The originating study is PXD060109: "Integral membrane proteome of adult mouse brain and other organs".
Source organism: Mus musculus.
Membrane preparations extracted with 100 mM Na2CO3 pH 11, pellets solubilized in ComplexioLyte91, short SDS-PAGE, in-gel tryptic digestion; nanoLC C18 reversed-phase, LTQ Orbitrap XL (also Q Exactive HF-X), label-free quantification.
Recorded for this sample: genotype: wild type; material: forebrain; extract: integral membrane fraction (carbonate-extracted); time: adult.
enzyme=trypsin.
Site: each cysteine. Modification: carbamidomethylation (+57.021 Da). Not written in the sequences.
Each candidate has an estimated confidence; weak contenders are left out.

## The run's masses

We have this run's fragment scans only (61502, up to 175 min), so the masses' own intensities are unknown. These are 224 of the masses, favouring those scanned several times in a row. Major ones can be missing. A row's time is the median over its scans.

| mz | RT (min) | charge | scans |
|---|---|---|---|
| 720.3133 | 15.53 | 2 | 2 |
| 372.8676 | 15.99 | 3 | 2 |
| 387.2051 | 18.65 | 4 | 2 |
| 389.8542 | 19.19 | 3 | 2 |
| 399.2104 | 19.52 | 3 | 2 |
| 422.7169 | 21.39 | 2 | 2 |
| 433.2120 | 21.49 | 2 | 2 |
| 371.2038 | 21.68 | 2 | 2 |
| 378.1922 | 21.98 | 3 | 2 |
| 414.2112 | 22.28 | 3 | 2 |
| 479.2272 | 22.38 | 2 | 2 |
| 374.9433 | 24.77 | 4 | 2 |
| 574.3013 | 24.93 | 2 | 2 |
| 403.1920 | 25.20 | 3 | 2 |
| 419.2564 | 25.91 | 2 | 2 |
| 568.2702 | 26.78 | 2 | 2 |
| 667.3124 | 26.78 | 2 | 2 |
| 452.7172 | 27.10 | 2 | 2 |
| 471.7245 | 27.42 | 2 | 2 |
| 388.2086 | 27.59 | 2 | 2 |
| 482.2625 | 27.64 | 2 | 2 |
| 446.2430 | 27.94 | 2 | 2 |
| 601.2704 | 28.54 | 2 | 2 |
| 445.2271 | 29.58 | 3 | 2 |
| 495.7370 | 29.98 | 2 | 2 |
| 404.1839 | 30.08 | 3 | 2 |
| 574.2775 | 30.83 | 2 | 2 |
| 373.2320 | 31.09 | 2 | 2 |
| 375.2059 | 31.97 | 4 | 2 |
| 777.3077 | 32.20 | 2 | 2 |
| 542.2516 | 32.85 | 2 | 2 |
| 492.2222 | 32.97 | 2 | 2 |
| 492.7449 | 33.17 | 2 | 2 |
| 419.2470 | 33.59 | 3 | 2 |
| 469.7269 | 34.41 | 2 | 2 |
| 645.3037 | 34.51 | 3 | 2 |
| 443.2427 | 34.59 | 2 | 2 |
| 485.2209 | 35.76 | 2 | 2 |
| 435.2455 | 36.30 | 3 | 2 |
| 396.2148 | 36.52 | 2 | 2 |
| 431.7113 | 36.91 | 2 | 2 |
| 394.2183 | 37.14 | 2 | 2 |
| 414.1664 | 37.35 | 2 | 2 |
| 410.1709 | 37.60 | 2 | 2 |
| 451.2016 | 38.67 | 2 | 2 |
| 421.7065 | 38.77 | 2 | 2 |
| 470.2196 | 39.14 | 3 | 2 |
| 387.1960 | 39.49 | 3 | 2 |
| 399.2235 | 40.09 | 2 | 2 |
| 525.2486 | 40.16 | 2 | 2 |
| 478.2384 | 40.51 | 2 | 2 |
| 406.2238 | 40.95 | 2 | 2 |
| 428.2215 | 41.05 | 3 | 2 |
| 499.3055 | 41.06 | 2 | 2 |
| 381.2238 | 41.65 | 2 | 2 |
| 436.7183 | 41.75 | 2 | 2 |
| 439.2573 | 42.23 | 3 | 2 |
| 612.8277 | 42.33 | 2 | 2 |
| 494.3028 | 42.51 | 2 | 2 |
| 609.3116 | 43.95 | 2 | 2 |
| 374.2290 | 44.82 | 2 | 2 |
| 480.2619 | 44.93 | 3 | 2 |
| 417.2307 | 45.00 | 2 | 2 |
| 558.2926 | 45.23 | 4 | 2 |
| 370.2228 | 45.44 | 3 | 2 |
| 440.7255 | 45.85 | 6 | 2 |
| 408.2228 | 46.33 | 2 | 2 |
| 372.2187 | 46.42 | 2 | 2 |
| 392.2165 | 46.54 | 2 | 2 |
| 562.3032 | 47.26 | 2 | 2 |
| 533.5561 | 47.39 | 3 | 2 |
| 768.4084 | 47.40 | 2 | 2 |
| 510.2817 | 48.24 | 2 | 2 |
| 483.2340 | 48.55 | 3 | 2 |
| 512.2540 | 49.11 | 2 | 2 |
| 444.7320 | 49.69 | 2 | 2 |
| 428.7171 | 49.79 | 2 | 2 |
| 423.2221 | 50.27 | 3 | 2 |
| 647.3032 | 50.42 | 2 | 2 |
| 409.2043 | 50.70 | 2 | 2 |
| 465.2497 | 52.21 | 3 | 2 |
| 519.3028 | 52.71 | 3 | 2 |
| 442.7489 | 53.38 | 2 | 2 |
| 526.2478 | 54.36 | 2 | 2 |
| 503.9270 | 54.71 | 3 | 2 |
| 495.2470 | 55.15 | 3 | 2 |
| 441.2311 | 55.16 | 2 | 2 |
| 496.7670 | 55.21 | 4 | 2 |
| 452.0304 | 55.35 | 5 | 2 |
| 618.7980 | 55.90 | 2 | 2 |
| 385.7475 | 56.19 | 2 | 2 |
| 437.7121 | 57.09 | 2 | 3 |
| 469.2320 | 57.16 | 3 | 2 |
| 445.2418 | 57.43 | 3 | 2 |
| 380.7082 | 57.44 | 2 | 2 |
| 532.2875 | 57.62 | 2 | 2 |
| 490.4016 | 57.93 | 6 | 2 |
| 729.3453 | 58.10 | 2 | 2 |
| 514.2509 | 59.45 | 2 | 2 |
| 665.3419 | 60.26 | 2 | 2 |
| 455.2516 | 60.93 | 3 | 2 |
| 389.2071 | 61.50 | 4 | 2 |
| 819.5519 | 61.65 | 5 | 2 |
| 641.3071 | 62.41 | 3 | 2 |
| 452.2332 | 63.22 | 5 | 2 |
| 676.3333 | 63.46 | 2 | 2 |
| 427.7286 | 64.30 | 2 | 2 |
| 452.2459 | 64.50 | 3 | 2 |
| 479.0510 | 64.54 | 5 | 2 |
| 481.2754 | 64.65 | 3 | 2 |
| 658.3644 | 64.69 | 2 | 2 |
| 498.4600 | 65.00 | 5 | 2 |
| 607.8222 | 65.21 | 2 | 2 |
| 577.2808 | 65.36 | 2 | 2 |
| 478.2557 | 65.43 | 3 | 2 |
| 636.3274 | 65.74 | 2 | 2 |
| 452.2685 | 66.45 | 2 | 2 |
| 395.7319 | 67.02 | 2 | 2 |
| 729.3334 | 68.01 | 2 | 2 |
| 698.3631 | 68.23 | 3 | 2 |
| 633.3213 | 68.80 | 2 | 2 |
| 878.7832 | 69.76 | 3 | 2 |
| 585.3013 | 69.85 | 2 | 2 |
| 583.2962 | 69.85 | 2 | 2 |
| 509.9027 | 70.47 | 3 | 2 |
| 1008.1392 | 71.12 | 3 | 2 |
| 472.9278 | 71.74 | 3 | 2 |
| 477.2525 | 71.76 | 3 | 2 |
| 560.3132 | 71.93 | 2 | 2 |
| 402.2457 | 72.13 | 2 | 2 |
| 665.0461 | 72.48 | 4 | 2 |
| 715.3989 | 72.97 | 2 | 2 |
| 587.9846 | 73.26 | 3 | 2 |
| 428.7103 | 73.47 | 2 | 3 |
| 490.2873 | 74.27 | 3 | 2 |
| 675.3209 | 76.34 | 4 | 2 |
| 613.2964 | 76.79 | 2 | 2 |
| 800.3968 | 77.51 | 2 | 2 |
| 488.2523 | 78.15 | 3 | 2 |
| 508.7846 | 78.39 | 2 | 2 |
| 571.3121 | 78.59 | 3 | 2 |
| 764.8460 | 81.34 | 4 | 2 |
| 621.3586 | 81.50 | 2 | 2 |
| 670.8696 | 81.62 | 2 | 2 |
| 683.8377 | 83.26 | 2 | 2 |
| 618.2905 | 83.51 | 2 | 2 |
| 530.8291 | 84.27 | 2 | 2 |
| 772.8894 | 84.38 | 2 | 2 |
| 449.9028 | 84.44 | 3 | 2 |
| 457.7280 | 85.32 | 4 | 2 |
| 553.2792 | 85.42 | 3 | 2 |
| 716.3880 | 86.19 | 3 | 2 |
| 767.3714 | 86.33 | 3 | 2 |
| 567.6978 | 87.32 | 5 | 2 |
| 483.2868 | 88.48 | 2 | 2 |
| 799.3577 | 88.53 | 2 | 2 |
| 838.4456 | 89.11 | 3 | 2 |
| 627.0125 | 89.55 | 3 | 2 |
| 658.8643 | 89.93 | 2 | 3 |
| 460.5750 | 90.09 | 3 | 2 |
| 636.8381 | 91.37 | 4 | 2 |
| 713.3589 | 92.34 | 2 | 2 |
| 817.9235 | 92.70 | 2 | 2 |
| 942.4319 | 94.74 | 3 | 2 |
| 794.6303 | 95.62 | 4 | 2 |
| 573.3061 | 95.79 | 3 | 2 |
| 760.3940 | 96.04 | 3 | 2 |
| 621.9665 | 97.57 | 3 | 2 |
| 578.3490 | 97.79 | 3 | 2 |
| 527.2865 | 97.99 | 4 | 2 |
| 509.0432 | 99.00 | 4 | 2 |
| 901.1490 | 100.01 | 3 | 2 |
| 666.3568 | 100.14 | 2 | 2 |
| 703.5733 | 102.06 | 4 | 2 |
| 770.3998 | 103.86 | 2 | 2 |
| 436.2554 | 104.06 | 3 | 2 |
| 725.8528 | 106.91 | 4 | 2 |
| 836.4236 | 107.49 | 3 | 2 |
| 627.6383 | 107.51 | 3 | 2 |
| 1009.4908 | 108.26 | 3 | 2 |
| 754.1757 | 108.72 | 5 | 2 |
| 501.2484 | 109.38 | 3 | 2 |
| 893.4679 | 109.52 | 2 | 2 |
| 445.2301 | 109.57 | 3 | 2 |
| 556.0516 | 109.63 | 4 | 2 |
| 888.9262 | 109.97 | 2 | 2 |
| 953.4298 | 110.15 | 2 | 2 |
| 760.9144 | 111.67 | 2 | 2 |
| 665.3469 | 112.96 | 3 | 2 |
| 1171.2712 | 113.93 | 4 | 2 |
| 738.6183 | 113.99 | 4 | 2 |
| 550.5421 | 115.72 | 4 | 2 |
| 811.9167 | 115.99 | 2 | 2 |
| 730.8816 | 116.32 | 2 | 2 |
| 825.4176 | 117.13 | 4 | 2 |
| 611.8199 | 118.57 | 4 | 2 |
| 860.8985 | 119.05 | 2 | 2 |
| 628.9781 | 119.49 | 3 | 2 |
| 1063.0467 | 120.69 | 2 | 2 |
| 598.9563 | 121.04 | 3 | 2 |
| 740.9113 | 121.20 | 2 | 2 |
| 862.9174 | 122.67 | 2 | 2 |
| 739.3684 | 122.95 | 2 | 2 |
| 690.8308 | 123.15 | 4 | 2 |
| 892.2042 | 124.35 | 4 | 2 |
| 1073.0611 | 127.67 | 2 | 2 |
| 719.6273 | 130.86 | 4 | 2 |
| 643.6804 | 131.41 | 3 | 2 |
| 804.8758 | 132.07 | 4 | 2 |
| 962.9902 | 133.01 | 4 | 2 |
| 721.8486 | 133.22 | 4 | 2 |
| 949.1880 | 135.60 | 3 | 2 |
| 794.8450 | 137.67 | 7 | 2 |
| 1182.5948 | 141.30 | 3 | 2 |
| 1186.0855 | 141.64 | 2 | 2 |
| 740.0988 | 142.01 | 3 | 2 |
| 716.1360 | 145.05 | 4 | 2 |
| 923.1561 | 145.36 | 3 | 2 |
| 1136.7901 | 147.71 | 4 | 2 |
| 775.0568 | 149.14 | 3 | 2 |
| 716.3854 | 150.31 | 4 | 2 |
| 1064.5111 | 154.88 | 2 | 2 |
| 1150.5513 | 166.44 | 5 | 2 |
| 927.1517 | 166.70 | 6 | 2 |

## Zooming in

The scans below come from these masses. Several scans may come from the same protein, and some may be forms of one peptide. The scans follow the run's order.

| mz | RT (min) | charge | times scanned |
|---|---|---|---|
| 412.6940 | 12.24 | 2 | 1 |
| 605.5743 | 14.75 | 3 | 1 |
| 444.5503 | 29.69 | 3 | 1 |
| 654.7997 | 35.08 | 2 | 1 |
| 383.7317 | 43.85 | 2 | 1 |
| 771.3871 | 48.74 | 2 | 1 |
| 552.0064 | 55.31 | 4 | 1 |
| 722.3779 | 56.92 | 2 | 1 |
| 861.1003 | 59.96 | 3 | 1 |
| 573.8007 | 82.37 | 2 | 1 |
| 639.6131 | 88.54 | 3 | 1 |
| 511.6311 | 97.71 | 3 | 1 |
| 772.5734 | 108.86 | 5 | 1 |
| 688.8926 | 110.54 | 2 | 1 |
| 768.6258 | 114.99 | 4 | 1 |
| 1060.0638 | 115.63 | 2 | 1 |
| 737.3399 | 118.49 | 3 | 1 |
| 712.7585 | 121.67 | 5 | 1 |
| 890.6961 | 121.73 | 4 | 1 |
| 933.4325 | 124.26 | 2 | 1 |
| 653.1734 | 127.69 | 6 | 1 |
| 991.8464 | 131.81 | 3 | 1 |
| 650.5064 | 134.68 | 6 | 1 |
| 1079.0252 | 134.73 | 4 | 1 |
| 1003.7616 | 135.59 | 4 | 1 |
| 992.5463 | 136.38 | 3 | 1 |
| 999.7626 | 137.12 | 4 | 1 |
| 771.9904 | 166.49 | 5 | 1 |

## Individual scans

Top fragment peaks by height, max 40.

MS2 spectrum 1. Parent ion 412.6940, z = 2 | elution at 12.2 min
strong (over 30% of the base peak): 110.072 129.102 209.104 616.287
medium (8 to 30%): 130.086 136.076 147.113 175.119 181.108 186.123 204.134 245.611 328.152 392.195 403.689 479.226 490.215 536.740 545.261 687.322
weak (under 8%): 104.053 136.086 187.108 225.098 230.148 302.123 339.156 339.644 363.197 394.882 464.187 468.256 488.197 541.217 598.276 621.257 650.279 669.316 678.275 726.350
Peptide matches:
* HAHSGMGK [0.99]
Protein: Synapsin-1 (Syn1, O88935) (or a close relative)
Ions assigned:
110.07,immonium H
209.10,b2
129.10,y1-H2O
616.29,y6
181.11,a2
687.32,y7
147.11,y1
204.13,y2
479.23,y5
328.15,b3-H2O
130.09,y1-NH3
392.20,y4
186.12,y2-H2O
245.61,b5^2
403.69,precursor-H2O^2
490.22,b5
225.10,internal HS
598.28,y6-H2O
621.26,b6
302.12,b6-H2O^2
104.05,immonium M
678.28,b7
187.11,y2-NH3
339.64,b7^2
650.28,a7
669.32,y7-H2O

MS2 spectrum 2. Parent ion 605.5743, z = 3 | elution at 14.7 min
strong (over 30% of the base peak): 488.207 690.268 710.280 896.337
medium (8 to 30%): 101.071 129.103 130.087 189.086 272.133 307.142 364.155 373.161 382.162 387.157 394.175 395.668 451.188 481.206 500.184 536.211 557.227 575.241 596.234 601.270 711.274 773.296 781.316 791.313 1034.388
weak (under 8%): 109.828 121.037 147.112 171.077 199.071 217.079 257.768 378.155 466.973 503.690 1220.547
Peptide matches:
* RDTDSDTQDANDSSCK [0.99]
Protein: Disks large-associated protein 4 (Dlgap4, B1AZP2)
Ions assigned:
690.27,b6
896.34,y8
488.21,b4
710.28,y6
481.21,y4
791.31,b7
575.24,b5
596.23,y5
307.14,y2
781.32,y7
394.18,y3
189.09,internal DT-CO
387.16,b7-H2O^2
773.30,b7-H2O
129.10,y1-H2O
101.07,immonium Q
130.09,y1-NH3
557.23,b5-H2O
1034.39,b9
272.13,b2
451.19,b8-H2O^2
711.27,b13^2
217.08,internal DT
147.11,y1
503.69,y9-H2O^2
199.07,internal DT-H2O

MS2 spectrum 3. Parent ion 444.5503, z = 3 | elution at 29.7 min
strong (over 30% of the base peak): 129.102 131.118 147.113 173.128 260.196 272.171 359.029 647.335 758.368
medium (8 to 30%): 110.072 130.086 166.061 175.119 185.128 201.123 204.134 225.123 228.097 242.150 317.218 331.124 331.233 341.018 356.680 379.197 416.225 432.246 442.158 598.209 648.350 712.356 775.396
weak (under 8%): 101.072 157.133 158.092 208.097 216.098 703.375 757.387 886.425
Peptide matches:
* TVSSASSPAMTHR [0.90]
Protein: Anion exchange protein (Slc4a4, A7E1Z5)
Ions assigned:
173.13,a2
712.36,y6
175.12,y1
356.68,y6^2
110.07,immonium H
201.12,b2
886.43,y8
158.09,y1-NH3

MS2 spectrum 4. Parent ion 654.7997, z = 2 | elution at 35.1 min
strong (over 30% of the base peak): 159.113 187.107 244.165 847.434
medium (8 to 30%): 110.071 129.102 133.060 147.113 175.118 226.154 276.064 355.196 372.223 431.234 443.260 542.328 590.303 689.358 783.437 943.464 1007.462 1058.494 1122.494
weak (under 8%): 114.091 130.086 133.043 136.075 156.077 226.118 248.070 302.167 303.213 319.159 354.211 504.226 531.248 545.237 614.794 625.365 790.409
Peptide matches:
* SVN(deam)CGTM(ox)VAQPK [0.99]
Protein: Septin (Septin7, E9Q1G8)
Ions assigned:
159.11,a2
244.17,y2
847.43,y8
187.11,b2
1122.49,y10
129.10,y1-H2O
783.44,y8-CH4SO
1058.49,y10-CH4SO
443.26,y4
147.11,y1
1007.46,y9
276.06,internal N(deam)C
355.20,y3-NH3
689.36,y6
943.46,y9-CH4SO
226.15,y2-H2O
542.33,y5
372.22,y3
790.41,y7
354.21,y3-H2O
130.09,y1-NH3
133.04,immonium C(cam)
226.12,internal QP
248.07,internal N(deam)C-CO
625.37,y6-CH4SO

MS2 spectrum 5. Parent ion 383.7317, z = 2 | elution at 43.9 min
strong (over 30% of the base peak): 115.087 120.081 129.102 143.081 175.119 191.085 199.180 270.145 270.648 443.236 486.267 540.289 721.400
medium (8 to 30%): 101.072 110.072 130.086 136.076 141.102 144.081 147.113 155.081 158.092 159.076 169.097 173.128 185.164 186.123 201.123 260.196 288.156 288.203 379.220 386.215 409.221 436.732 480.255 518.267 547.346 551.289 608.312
Peptide matches:
* LLPGGPGR [0.98]
Protein: Transmembrane protein 178A (Tmem178a, Q9CZ16)
Ions assigned:
270.65,y6^2
540.29,y6
443.24,y5
175.12,y1
199.18,a2
386.22,y4
158.09,y1-NH3

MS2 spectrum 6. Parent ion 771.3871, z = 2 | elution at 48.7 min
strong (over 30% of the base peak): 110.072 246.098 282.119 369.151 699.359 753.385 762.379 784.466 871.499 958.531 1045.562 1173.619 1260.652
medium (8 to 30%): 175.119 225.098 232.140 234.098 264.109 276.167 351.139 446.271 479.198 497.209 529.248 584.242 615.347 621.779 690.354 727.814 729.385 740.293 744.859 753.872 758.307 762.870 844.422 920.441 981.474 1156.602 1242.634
Peptide matches:
* GSHSQSSSPGALTLGR [0.99]
Protein: Synapsin-1 (Syn1, O88935)
Ions assigned:
1260.65,y13
1045.56,y11
784.47,y8
1173.62,y12
110.07,immonium H
282.12,b3
699.36,y14^2
958.53,y10
762.38,precursor-H2O^2
369.15,b4
871.50,y9
690.35,y14-H2O^2
264.11,b3-H2O
762.87,precursor-NH3^2
497.21,b5
175.12,y1
225.10,internal SH
479.20,b5-H2O
584.24,b6
1156.60,y12-NH3
232.14,y2
740.29,b8-H2O
446.27,y4
758.31,b8
351.14,b4-H2O
1242.63,y13-H2O

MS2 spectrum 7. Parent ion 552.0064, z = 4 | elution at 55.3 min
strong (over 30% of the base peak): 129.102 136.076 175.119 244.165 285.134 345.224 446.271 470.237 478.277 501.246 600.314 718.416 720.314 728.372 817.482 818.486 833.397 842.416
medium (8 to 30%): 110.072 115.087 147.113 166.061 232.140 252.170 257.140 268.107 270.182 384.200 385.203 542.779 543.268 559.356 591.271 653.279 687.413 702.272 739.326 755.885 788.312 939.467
Peptide matches:
* DAS(ph)PGRGSHSQSSSPGALTLGR [0.50]
* DASPGRGSHSQSSS(ph)PGALTLGR [0.10]
* DASPGRGSHS(ph)QSSSPGALTLGR [0.10]
* DASPGRGS(ph)HSQSSSPGALTLGR [0.10]
* something unlisted [0.20]
These differ only in where the modification sits.
Protein: Synapsin-1 (Syn1, O88935), if the peptide is right
Ions assigned under the best match:
446.27,y4
345.22,y3
175.12,y1
739.33,b16-H3PO4^2
559.36,y5
110.07,immonium H
232.14,y2
702.27,b14-H2O^2
687.41,y7
788.31,b16^2

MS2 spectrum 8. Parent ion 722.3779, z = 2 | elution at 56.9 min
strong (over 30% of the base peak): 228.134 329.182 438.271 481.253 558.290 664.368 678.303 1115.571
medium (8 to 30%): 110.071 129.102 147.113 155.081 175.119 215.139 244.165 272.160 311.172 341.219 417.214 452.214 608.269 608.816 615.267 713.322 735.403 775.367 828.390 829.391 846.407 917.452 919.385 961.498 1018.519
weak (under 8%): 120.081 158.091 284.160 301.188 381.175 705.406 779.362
Peptide matches:
* GGITPGPEAPEPPPK [0.99]
Protein: Disks large-associated protein 4 (Dlgap4, B1AZP2)
Ions assigned:
558.29,y11^2
1115.57,y11
438.27,y4
329.18,b4
664.37,y6
228.13,b3
481.25,y9^2
129.10,y1-H2O
1018.52,y10
961.50,y9
608.82,y12^2
341.22,y3
215.14,internal IT
452.21,internal PGPEA
735.40,y7
272.16,internal GIT
311.17,b4-H2O
244.17,y2
155.08,internal PG
147.11,y1
301.19,a4
381.18,internal PGPE

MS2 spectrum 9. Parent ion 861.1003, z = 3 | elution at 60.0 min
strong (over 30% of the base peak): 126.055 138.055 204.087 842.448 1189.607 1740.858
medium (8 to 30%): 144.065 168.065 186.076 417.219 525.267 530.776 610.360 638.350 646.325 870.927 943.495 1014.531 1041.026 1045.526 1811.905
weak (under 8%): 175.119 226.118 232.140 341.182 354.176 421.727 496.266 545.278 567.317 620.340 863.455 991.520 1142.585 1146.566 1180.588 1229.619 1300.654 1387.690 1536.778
Peptide matches:
* LPSPTAAPQQSASQATPVTQGQGR and O-linked sugar of composition HexNAc1 (+203.079 Da), position not fixed by the fragments [0.90]
Protein: Synapsin-1 (Syn1, O88935)
Ions assigned:
204.09,ox HexNAc
138.06,ox HexNAc fragment
842.45,y8
1189.61,Y0^2
1740.86,y17
168.07,ox HexNAc-2H2O
186.08,ox HexNAc-H2O
638.35,b7
646.33,y6
525.27,internal PSPTAA
943.50,y9
144.07,ox HexNAc fragment
417.22,y4
1041.03,y21^2
1014.53,y10
1811.91,y18
870.93,y17^2
567.32,b6
341.18,internal PTAA
1387.69,y14
545.28,y5
232.14,y2
1229.62,y12
175.12,y1
620.34,b7-H2O
1300.65,y13
421.73,y8^2
354.18,internal PQQ
1142.59,y11
863.46,b9
991.52,b10
1536.78,b16
226.12,internal PQ

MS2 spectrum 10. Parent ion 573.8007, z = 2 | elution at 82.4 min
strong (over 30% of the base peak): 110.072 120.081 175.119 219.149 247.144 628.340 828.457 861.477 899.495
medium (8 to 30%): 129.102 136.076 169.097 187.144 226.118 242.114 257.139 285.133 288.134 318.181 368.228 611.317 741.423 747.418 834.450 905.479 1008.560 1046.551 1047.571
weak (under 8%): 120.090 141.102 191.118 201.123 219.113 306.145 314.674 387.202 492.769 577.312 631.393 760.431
Peptide matches:
* SGPASGLMTLGR [0.90]
Protein: Disks large-associated protein 4 (Dlgap4, B1AZP2)
Ions assigned:
175.12,y1
834.45,y8
747.42,y7
905.48,y9
242.11,b3
492.77,y10-H2O^2
577.31,y5
Likely co-fragmented peptide: VFASLPQVER, charge 2, m/z 573.32; its peaks: b2 247.14, b3 318.18, y5 628.34, y6 741.42, y7 828.46, y8 899.50

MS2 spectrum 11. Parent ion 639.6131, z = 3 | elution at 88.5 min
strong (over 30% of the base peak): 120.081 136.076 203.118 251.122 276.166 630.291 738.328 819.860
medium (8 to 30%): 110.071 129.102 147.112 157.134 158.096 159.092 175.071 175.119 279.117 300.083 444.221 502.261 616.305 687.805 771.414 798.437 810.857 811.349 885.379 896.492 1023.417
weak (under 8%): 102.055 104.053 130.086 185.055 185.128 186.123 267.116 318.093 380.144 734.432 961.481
Peptide matches:
* FMYTDWADRDNPETR [0.99]
Protein: Neuroligin-3 (Nlgn3, Q8BYM5)
Ions assigned:
819.86,y13^2
251.12,a2
120.08,immonium F
136.08,immonium Y
630.29,y10^2
276.17,y2
738.33,y12^2
885.38,y14^2
279.12,b2
444.22,y7^2
687.81,y11^2
175.12,y1
616.31,y5
811.35,y13-NH3^2
502.26,y4
810.86,y13-H2O^2
159.09,immonium W
102.06,immonium E
104.05,immonium M
380.14,internal YTD

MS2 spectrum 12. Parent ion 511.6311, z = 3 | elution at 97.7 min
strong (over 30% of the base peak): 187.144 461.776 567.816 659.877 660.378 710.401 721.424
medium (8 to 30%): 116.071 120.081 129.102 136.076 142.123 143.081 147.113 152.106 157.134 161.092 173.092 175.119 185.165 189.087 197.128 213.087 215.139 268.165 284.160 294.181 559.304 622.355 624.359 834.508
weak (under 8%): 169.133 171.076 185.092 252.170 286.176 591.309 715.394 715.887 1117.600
Peptide matches:
* LTALPDYTLTLRR [0.99]
Protein: Neuroligin-3 (Nlgn3, Q8BYM5)
Ions assigned:
567.82,y9^2
461.78,y7^2
660.38,y11^2 isotope
659.88,y11^2
710.40,y12^2
187.14,a2
197.13,b2-H2O
268.17,b3-H2O
175.12,y1
215.14,b2
624.36,y10^2
136.08,immonium Y
213.09,internal PD
559.30,y9-NH3^2
173.09,internal TA
286.18,b3
1117.60,y9-NH3
185.09,internal PD-CO

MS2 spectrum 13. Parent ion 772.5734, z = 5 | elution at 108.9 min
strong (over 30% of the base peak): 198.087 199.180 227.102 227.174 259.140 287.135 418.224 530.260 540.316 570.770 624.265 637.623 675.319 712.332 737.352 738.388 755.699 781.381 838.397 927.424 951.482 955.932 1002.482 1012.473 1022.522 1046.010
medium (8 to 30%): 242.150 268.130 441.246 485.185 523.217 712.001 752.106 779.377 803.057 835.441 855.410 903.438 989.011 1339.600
Peptide matches:
* GTGAPELGTAPEEELAALQLGPTHHECEAGPPHDTLR [0.90]
Protein: Neuroligin-3 (Nlgn3, Q8BYM5)
Ions assigned:
955.93,y17^2
637.62,y17^3
1012.47,y18^2
675.32,y18^3
418.22,y7^2
287.14,b4
198.09,b3-H2O
738.39,y6
259.14,a4
927.42,y16^2
755.70,y20^3
779.38,y21^3
803.06,y22^3
485.19,internal PEEE
835.44,y7
1339.60,b14
Likely co-fragmented peptide: IIPSTPFPQEGQALTLTCESK, charge 3, m/z 773.06; its peaks: b2 227.17, y4 523.22, y5 624.27, y6 737.35, y7 838.40, y8 951.48, y9 1022.52

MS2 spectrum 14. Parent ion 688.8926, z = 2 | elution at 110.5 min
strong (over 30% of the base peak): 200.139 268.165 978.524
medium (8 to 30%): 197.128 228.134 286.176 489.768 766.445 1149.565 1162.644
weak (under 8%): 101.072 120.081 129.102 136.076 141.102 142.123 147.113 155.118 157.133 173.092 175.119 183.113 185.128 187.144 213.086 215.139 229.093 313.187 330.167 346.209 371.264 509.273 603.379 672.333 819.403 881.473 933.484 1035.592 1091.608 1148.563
Relative to scan 12, the neutral mass is about 156.10 Da lighter. The peaks in common include that scan's b2, b3 and y1. Moved by the same mass, divided by the ion's charge: that scan's y9^2 to 489.77 (y8^2 here).
Peptide matches:
* LTALPDYTLTLR [0.99]
Protein: Neuroligin-3 (Nlgn3, Q8BYM5)
Ions assigned:
978.52,y8
268.17,b3-H2O
197.13,b2-H2O
766.45,y6
286.18,b3
1162.64,y10
489.77,y8^2
215.14,b2
881.47,y7
1091.61,y9
187.14,a2
157.13,internal AL-CO
175.12,y1
136.08,immonium Y
213.09,internal PD
603.38,y5
185.13,internal AL
173.09,internal TA

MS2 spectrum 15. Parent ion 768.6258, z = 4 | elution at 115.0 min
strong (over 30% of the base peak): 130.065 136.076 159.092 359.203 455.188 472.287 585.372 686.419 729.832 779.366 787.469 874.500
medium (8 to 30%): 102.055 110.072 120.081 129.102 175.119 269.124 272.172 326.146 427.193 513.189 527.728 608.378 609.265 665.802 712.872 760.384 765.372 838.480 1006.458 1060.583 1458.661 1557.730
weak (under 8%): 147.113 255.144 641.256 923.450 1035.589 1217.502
Peptide matches:
* SCHQGLAYHYLQVPGGGGEWSTTLLSPR [0.99]
Protein: Disks large-associated protein 4 (Dlgap4, B1AZP2)
Ions assigned:
159.09,immonium W
472.29,y4
729.83,b12^2
359.20,y3
779.37,b13^2
455.19,internal PGGGGE
874.50,y8
686.42,y6
585.37,y5
787.47,y7
136.08,immonium Y
1557.73,b13
1006.46,b19^2
272.17,y2
175.12,y1
110.07,immonium H
1060.58,y9
665.80,b11^2
609.27,b10^2
102.06,immonium E
326.15,internal PGGGG
1458.66,b12
527.73,b9^2
269.12,internal PGGG
513.19,b4
255.14,y2-NH3

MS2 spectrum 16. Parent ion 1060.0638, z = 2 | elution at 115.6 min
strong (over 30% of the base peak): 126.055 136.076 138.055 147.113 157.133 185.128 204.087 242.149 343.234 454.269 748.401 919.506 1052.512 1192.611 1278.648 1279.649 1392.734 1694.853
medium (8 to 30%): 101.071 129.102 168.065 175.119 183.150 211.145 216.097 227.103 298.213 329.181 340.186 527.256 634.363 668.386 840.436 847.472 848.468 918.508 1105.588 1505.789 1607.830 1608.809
Peptide matches:
* AIIQSGSALSSWAVNYQPVK [0.90]
Protein: Neuroligin-3 (Nlgn3, Q8BYM5)
Ions assigned:
343.23,y3
185.13,b2
157.13,a2
748.40,y6
136.08,immonium Y
1278.65,y11
454.27,y4-NH3
147.11,y1
298.21,b3
918.51,y8
129.10,y1-H2O
101.07,immonium Q
329.18,internal IQS
848.47,y7 isotope
634.36,y5
847.47,y7
216.10,internal GSA

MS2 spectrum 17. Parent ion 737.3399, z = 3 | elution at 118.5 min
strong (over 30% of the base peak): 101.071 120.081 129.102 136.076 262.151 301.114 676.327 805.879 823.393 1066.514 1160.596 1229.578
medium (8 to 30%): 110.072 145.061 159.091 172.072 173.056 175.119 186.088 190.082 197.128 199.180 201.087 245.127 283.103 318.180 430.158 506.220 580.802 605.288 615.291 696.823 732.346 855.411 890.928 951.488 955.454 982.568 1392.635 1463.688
Peptide matches:
* DGQEAVFAYYDKFAVEDSR [0.99]
Protein: Tenascin-R (Tnr, Q8BYI9)
Ions assigned:
262.15,y2
120.08,immonium F
136.08,immonium Y
805.88,y13^2
823.39,y7
676.33,y6
101.07,immonium Q
1066.51,y9
1229.58,y10
301.11,b3
175.12,y1
173.06,b2
855.41,y14^2
951.49,y8
732.35,y12^2
605.29,y5
955.45,y16^2
890.93,y15^2
318.18,internal AVF
696.82,y11^2
1392.64,y11
283.10,b3-H2O
506.22,y4
145.06,a2
615.29,y10^2
245.13,y2-NH3
186.09,internal GQ
1463.69,y12
201.09,internal EA
430.16,b4

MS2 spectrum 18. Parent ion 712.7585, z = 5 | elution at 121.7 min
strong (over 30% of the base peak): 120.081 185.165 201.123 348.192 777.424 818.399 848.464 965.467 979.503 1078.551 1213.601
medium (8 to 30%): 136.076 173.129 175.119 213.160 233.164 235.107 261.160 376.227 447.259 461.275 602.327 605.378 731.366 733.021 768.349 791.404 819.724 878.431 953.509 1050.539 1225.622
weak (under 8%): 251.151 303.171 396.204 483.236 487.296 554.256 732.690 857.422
Peptide matches:
* HLSDSLDPPHEPLFAGPDRNPYLLSPTEAFAR [0.60]
* something unlisted [0.40]
Protein: Disks large-associated protein 4 (Dlgap4, B1AZP2), if the peptide is right
Ions assigned:
120.08,immonium F
979.50,y18-NH3^2
136.08,immonium Y
791.40,y7
768.35,b7
731.37,y13-NH3^2
175.12,y1
733.02,b20^3 isotope
878.43,y8
251.15,b2
857.42,b16^2
396.20,y7^2
732.69,b20^3
Likely co-fragmented peptide: SLFLFSEDNVVR, charge 2, m/z 713.37; its peaks: b2 201.12, b3 348.19, b4 461.28, y4 487.30, y5 602.33, y7 818.40, y8 965.47, y9 1078.55, y10 1225.62

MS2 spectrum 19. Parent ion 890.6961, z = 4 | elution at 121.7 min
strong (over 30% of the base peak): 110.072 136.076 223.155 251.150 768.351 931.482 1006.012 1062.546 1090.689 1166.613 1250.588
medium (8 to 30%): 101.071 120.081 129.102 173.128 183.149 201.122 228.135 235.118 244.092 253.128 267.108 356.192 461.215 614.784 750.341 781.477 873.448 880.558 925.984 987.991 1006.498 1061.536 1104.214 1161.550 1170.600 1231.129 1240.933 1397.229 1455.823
Peptide matches:
* HLSDSLDPPHEPLFAGPDRNPYLLSPTEAFAR [0.60]
* something unlisted [0.40]
Protein: Disks large-associated protein 4 (Dlgap4, B1AZP2), if the peptide is right
Ions assigned:
1166.61,y21^2
768.35,b7
931.48,y25^3
251.15,b2
110.07,immonium H
223.16,a2
136.08,immonium Y
173.13,internal LS-CO
120.08,immonium F
461.22,internal PPHE
614.78,b11^2
1231.13,y22^2
1061.54,y19^2
750.34,b7-H2O
235.12,internal PH
987.99,y18^2
267.11,internal HE
201.12,internal LS

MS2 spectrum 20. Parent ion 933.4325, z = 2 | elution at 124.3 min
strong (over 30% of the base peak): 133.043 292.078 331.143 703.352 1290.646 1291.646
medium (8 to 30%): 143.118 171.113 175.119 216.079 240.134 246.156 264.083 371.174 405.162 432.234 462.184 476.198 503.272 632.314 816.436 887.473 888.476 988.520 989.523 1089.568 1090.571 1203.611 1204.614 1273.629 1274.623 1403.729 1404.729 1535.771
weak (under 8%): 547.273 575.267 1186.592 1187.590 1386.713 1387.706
Peptide matches:
* VGCNVLDTVDMVDCLR [0.60]
* AMLCRQPEASSSSQASR [0.15]
* something unlisted [0.25]
The evidence is split between these peptides.
Protein: Neuroligin-3 (Nlgn3, Q8BYM5), if the peptide is right
Ions assigned under the best match:
133.04,immonium C(cam)
175.12,y1
Likely co-fragmented peptide: AVCMLSNTTAIAEAWAR, charge 2, m/z 932.96; its peaks: b2 171.11, y2 246.16, b3 331.14, y3 432.23, b4 462.18, y4 503.27, b5 575.27, y5 632.31, y6 703.35, y7 816.44, y8 887.47, y9 988.52, y10 1089.57, y11 1203.61, y12 1290.65, y13 1403.73

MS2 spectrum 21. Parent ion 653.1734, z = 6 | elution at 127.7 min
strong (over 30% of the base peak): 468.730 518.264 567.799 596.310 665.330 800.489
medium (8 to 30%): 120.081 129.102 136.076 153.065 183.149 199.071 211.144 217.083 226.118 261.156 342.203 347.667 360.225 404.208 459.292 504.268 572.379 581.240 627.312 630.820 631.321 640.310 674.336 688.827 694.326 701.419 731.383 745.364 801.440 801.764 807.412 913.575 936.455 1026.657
Peptide matches:
* DGRDHIIEVVGSSM(ox)PLIGDHQDEDKQLIVELVVNK [0.99]
Protein: Synapsin-1 (Syn1, O88935)
Ions assigned:
518.26,b9^2
468.73,b8^2
567.80,b10^2
800.49,y7
596.31,b11^2
129.10,y1-H2O
183.15,internal PL-CO
801.44,y21^3
261.16,y2
581.24,b5
674.34,b13-H2O^2
211.14,internal PL
701.42,y6
360.23,y3
694.33,b6
913.58,y8
347.67,b6^2
404.21,b7^2
936.46,b8
342.20,internal IEV
731.38,y19^3
572.38,y5
631.32,b12-H2O^2 isotope
630.82,b12-H2O^2
459.29,y4
1026.66,y9
807.41,b7

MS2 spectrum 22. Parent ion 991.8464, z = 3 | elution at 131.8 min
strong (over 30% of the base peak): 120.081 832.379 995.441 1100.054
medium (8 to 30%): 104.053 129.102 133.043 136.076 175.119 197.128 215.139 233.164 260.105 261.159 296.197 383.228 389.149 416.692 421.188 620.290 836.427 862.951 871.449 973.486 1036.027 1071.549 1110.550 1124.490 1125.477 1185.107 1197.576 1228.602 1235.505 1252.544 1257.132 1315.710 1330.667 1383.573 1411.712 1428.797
Peptide matches:
* ITVFGSGIGASCVSLLTLSHHSEGLFQR [0.99]
Protein: Neuroligin-3 (Nlgn3, Q8BYM5)
Ions assigned:
1100.05,y20^2
120.08,immonium F
296.20,b3-H2O
1257.13,y24^2
1330.67,y25^2
197.13,b2-H2O
133.04,immonium C(cam)
973.49,y8
1185.11,y22^2
175.12,y1
1411.71,y12
1197.58,y10
215.14,b2
1036.03,y18^2
233.16,internal LF-CO
260.11,internal CV
1110.55,y9
836.43,y7
862.95,y15^2
1071.55,y19^2
261.16,internal LF

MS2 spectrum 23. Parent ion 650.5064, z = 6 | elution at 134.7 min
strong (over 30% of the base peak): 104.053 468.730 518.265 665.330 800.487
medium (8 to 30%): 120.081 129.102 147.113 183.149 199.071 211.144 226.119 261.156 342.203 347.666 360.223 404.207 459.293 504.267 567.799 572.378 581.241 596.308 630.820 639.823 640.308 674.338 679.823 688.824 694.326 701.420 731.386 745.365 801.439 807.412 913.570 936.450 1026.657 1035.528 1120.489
Relative to scan 21, the neutral mass is about 16.00 Da lighter. Recurring here: scan 21's y4, y5, y6, y7, y8, y9, y19^3 and y21^3.
Peptide matches:
* DGRDHIIEVVGSSMPLIGDHQDEDKQLIVELVVNK [0.99]
Protein: Synapsin-1 (Syn1, O88935)
Ions assigned:
468.73,b8^2
518.27,b9^2
104.05,immonium M
800.49,y7
567.80,b10^2
183.15,internal PL-CO
630.82,b12-H2O^2
596.31,b11^2
129.10,y1-H2O
674.34,b13-H2O^2
211.14,internal PL
801.44,y21^3
261.16,y2
360.22,y3
701.42,y6
913.57,y8
572.38,y5
694.33,b6
731.39,y19^3
936.45,b8
347.67,b6^2
1035.53,b9
459.29,y4
342.20,y6-H2O^2
404.21,b7^2
1026.66,y9
581.24,b5
807.41,b7
147.11,y1
639.82,b12^2

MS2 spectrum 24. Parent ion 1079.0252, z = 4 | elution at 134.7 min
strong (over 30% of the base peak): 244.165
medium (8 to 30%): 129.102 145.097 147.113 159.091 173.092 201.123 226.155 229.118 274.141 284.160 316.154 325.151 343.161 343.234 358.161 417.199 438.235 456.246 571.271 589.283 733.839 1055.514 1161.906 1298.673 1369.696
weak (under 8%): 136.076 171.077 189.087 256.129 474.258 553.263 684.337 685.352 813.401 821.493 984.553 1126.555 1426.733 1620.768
Peptide matches:
* TATSLDLEWDNSEAEAQEYKVVYSTLAGEQYHEVLVPK [0.90]
Protein: Tenascin-R (Tnr, Q8BYI9)
Ions assigned:
244.17,y2
173.09,b2
129.10,y1-H2O
145.10,a2
343.16,b4-H2O
226.16,y2-H2O
1298.67,y11
589.28,b6
417.20,internal TSLD
571.27,b6-H2O
456.25,b5-H2O
201.12,internal SL
147.11,y1
229.12,internal LD
343.23,y3
159.09,immonium W
274.14,b3
358.16,internal DLE
813.40,b8-H2O
136.08,immonium Y
171.08,internal TS-H2O
189.09,internal TS
821.49,y7
256.13,b3-H2O
685.35,y12^2
984.55,y8
474.26,b5

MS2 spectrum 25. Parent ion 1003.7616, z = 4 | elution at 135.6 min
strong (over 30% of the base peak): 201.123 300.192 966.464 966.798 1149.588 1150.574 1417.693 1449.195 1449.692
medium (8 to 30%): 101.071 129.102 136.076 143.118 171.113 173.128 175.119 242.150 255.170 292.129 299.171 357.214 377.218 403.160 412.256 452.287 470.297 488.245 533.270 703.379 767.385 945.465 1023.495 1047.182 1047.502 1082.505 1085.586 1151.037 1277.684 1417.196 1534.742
Peptide matches:
* SLVIGLQYAGIPSVNSLHSVYNFCDKPWVFAQM(ox)VR [0.60]
* something unlisted [0.40]
Protein: Synapsin-1 (Syn1, O88935), if the peptide is right
Ions assigned:
1449.69,y24^2 isotope
966.80,y24^3 isotope
201.12,b2
300.19,b3
966.46,y24^3
1417.69,y24-CH4SO^2 isotope
1449.20,y24^2
1149.59,y9
173.13,a2
292.13,internal YAG
1085.59,y9-CH4SO
1417.20,y24-CH4SO^2
470.30,b5
299.17,internal GLQ
452.29,b5-H2O
767.39,y6
1534.74,y12-H2O
136.08,immonium Y
242.15,internal AGI
101.07,immonium Q
175.12,y1
412.26,internal IGLQ
1277.68,y10

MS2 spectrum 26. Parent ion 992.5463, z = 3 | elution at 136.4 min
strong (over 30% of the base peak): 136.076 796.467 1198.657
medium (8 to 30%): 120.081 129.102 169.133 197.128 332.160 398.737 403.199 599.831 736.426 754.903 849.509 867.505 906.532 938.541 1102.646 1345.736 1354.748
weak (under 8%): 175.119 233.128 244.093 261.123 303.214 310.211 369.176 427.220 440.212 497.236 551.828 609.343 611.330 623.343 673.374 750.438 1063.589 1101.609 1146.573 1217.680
Peptide matches:
* VPLPSEILGPVDQYLGVPYAAPPIGEKR [0.80]
* PVLPSEILGPVDQYLGVPYAAPPIGEKR [0.20]
These differ by one swap of neighbours.
Protein: Neuroligin-3 (Nlgn3, Q8BYM5), if the peptide is right
Ions assigned under the best match:
1198.66,y11
796.47,y7
136.08,immonium Y
849.51,b8
599.83,y11^2
1345.74,b13
1102.65,b11
906.53,b9
197.13,b2
867.51,y8
1354.75,y13
332.16,internal PYA
169.13,a2
938.54,y9
736.43,b7
398.74,y7^2
403.20,internal PYAA
233.13,internal PY-CO
369.18,internal GPVD
261.12,internal PY
175.12,y1
244.09,internal DQ
1101.61,y10
1217.68,b12
310.21,b3
303.21,y2
440.21,internal PVDQ
623.34,b6
427.22,internal LPSE

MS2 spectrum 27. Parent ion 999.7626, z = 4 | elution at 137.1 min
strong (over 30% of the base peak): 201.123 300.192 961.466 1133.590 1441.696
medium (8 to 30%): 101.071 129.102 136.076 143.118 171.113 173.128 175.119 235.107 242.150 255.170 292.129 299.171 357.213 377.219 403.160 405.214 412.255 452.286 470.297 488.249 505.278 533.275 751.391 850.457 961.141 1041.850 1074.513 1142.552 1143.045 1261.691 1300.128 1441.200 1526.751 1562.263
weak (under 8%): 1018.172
Peptide matches:
* SLVIGLQYAGIPSVNSLHSVYNFCDKPWVFAQMVR [0.90]
Protein: Synapsin-1 (Syn1, O88935)
Ions assigned:
201.12,b2
300.19,b3
1133.59,y9
173.13,a2
292.13,internal QY
1441.20,y24^2
1143.05,y18^2 isotope
470.30,b5
961.14,y24^3
299.17,internal GLQ
751.39,y6
143.12,internal IG-CO
1261.69,y10
452.29,b5-H2O
242.15,internal LQ
235.11,internal YA
171.11,internal IG
175.12,y1
101.07,immonium Q
1142.55,y18^2
850.46,y7
136.08,immonium Y
412.26,internal IGLQ
405.21,internal LQY

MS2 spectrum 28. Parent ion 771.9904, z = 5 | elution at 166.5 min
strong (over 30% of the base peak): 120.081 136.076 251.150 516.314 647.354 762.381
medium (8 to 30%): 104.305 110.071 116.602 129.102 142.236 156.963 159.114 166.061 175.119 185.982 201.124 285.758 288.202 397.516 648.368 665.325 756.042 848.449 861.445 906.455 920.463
Peptide matches:
* IHGEIDIKVEQAEFSDLNLVAHAN(deam)GGFSVDMEVLR as its M+2 isotope [0.45]
* IHGEIDIKVEQAEFSDLNLVAHANGGFSVDMEVLR as its M+3 isotope [0.35]
* IHGEIDIKVEQAEFSDLN(deam)LVAHANGGFSVDMEVLR as its M+2 isotope [0.10]
Deamidation and a 13C precursor both add about 1 Da.
Protein: Synapsin-1 (Syn1, O88935)
Ions assigned under the best match:
762.38,y6
120.08,immonium F
516.31,y4
251.15,b2
647.35,y5
110.07,immonium H
861.45,y7
920.46,b26^3
665.33,b6
288.20,y2
175.12,y1

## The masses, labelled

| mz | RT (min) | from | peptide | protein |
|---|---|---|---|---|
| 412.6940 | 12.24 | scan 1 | HAHSGMGK | Syn1 (or a close relative) |
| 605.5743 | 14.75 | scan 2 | RDTDSDTQDANDSSCK | Dlgap4 |
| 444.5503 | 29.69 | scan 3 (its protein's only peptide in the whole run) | TVSSASSPAMTHR | Slc4a4 (rests on one peptide) |
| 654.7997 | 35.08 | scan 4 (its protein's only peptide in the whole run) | SVN(deam)CGTM(ox)VAQPK | Septin7 (rests on one peptide) |
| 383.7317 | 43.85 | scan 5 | LLPGGPGR | Tmem178a |
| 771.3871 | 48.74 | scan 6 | GSHSQSSSPGALTLGR | Syn1 |
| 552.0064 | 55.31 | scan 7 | DAS(ph)PGRGSHSQSSSPGALTLGR (only a guess) | Syn1, if the peptide is right |
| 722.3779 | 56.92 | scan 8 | GGITPGPEAPEPPPK | Dlgap4 |
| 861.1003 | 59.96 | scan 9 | LPSPTAAPQQSASQATPVTQGQGR + O-linked sugar of composition HexNAc1 (+203.079 Da) (site open) | Syn1 |
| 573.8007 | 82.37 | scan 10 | SGPASGLMTLGR | Dlgap4 |
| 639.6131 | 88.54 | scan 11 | FMYTDWADRDNPETR | Nlgn3 |
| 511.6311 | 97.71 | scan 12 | LTALPDYTLTLRR | Nlgn3 |
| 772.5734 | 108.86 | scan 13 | GTGAPELGTAPEEELAALQLGPTHHECEAGPPHDTLR | Nlgn3 |
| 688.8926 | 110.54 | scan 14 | LTALPDYTLTLR | Nlgn3 |
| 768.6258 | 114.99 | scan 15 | SCHQGLAYHYLQVPGGGGEWSTTLLSPR | Dlgap4 |
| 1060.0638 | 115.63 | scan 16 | AIIQSGSALSSWAVNYQPVK | Nlgn3 |
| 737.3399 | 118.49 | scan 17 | DGQEAVFAYYDKFAVEDSR | Tnr |
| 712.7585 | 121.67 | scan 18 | HLSDSLDPPHEPLFAGPDRNPYLLSPTEAFAR (uncertain) | Dlgap4, if the peptide is right |
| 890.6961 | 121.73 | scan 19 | HLSDSLDPPHEPLFAGPDRNPYLLSPTEAFAR (uncertain) | Dlgap4, if the peptide is right |
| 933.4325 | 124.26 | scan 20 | VGCNVLDTVDMVDCLR (uncertain) | Nlgn3, if the peptide is right |
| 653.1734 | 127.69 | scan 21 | DGRDHIIEVVGSSM(ox)PLIGDHQDEDKQLIVELVVNK | Syn1 |
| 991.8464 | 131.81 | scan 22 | ITVFGSGIGASCVSLLTLSHHSEGLFQR | Nlgn3 |
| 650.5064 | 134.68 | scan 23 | DGRDHIIEVVGSSMPLIGDHQDEDKQLIVELVVNK | Syn1 |
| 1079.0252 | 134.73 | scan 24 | TATSLDLEWDNSEAEAQEYKVVYSTLAGEQYHEVLVPK | Tnr |
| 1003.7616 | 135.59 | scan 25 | SLVIGLQYAGIPSVNSLHSVYNFCDKPWVFAQM(ox)VR (uncertain) | Syn1, if the peptide is right |
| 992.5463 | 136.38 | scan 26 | VPLPSEILGPVDQYLGVPYAAPPIGEKR (uncertain) | Nlgn3, if the peptide is right |
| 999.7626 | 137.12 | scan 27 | SLVIGLQYAGIPSVNSLHSVYNFCDKPWVFAQMVR | Syn1 |
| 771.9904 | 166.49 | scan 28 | IHGEIDIKVEQAEFSDLNLVAHAN(deam)GGFSVDMEVLR as its M+2 isotope (uncertain) | Syn1 |

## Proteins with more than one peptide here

- Scans 1, 6, 9, 21, 23, 27 and 28: 6 peptides of Synapsin-1 (Syn1, O88935). These scans cover residues 135-169, 200-234, 272-279, 379-413, 431-446 and 508-531 of its 706 residues. 1 of the peptides could also come from a close relative. Scans 7 and 25 may belong here too.
- Scans 2, 8, 10 and 15: 4 peptides of Disks large-associated protein 4 (Dlgap4, B1AZP2). These scans cover residues 220-231, 321-348, 624-638 and 712-727 of its 992 residues. Scans 18 and 19 may belong here too.
- Scans 11, 12, 13, 14, 16 and 22: 6 peptides of Neuroligin-3 (Nlgn3, Q8BYM5). These scans cover residues 259-306, 433-447 and 726-775 of its 825 residues. Scans 20 and 26 may belong here too.
- Scans 17 and 24: 2 peptides of Tenascin-R (Tnr, Q8BYI9). These scans cover residues 606-643 and 1232-1250 of its 1358 residues.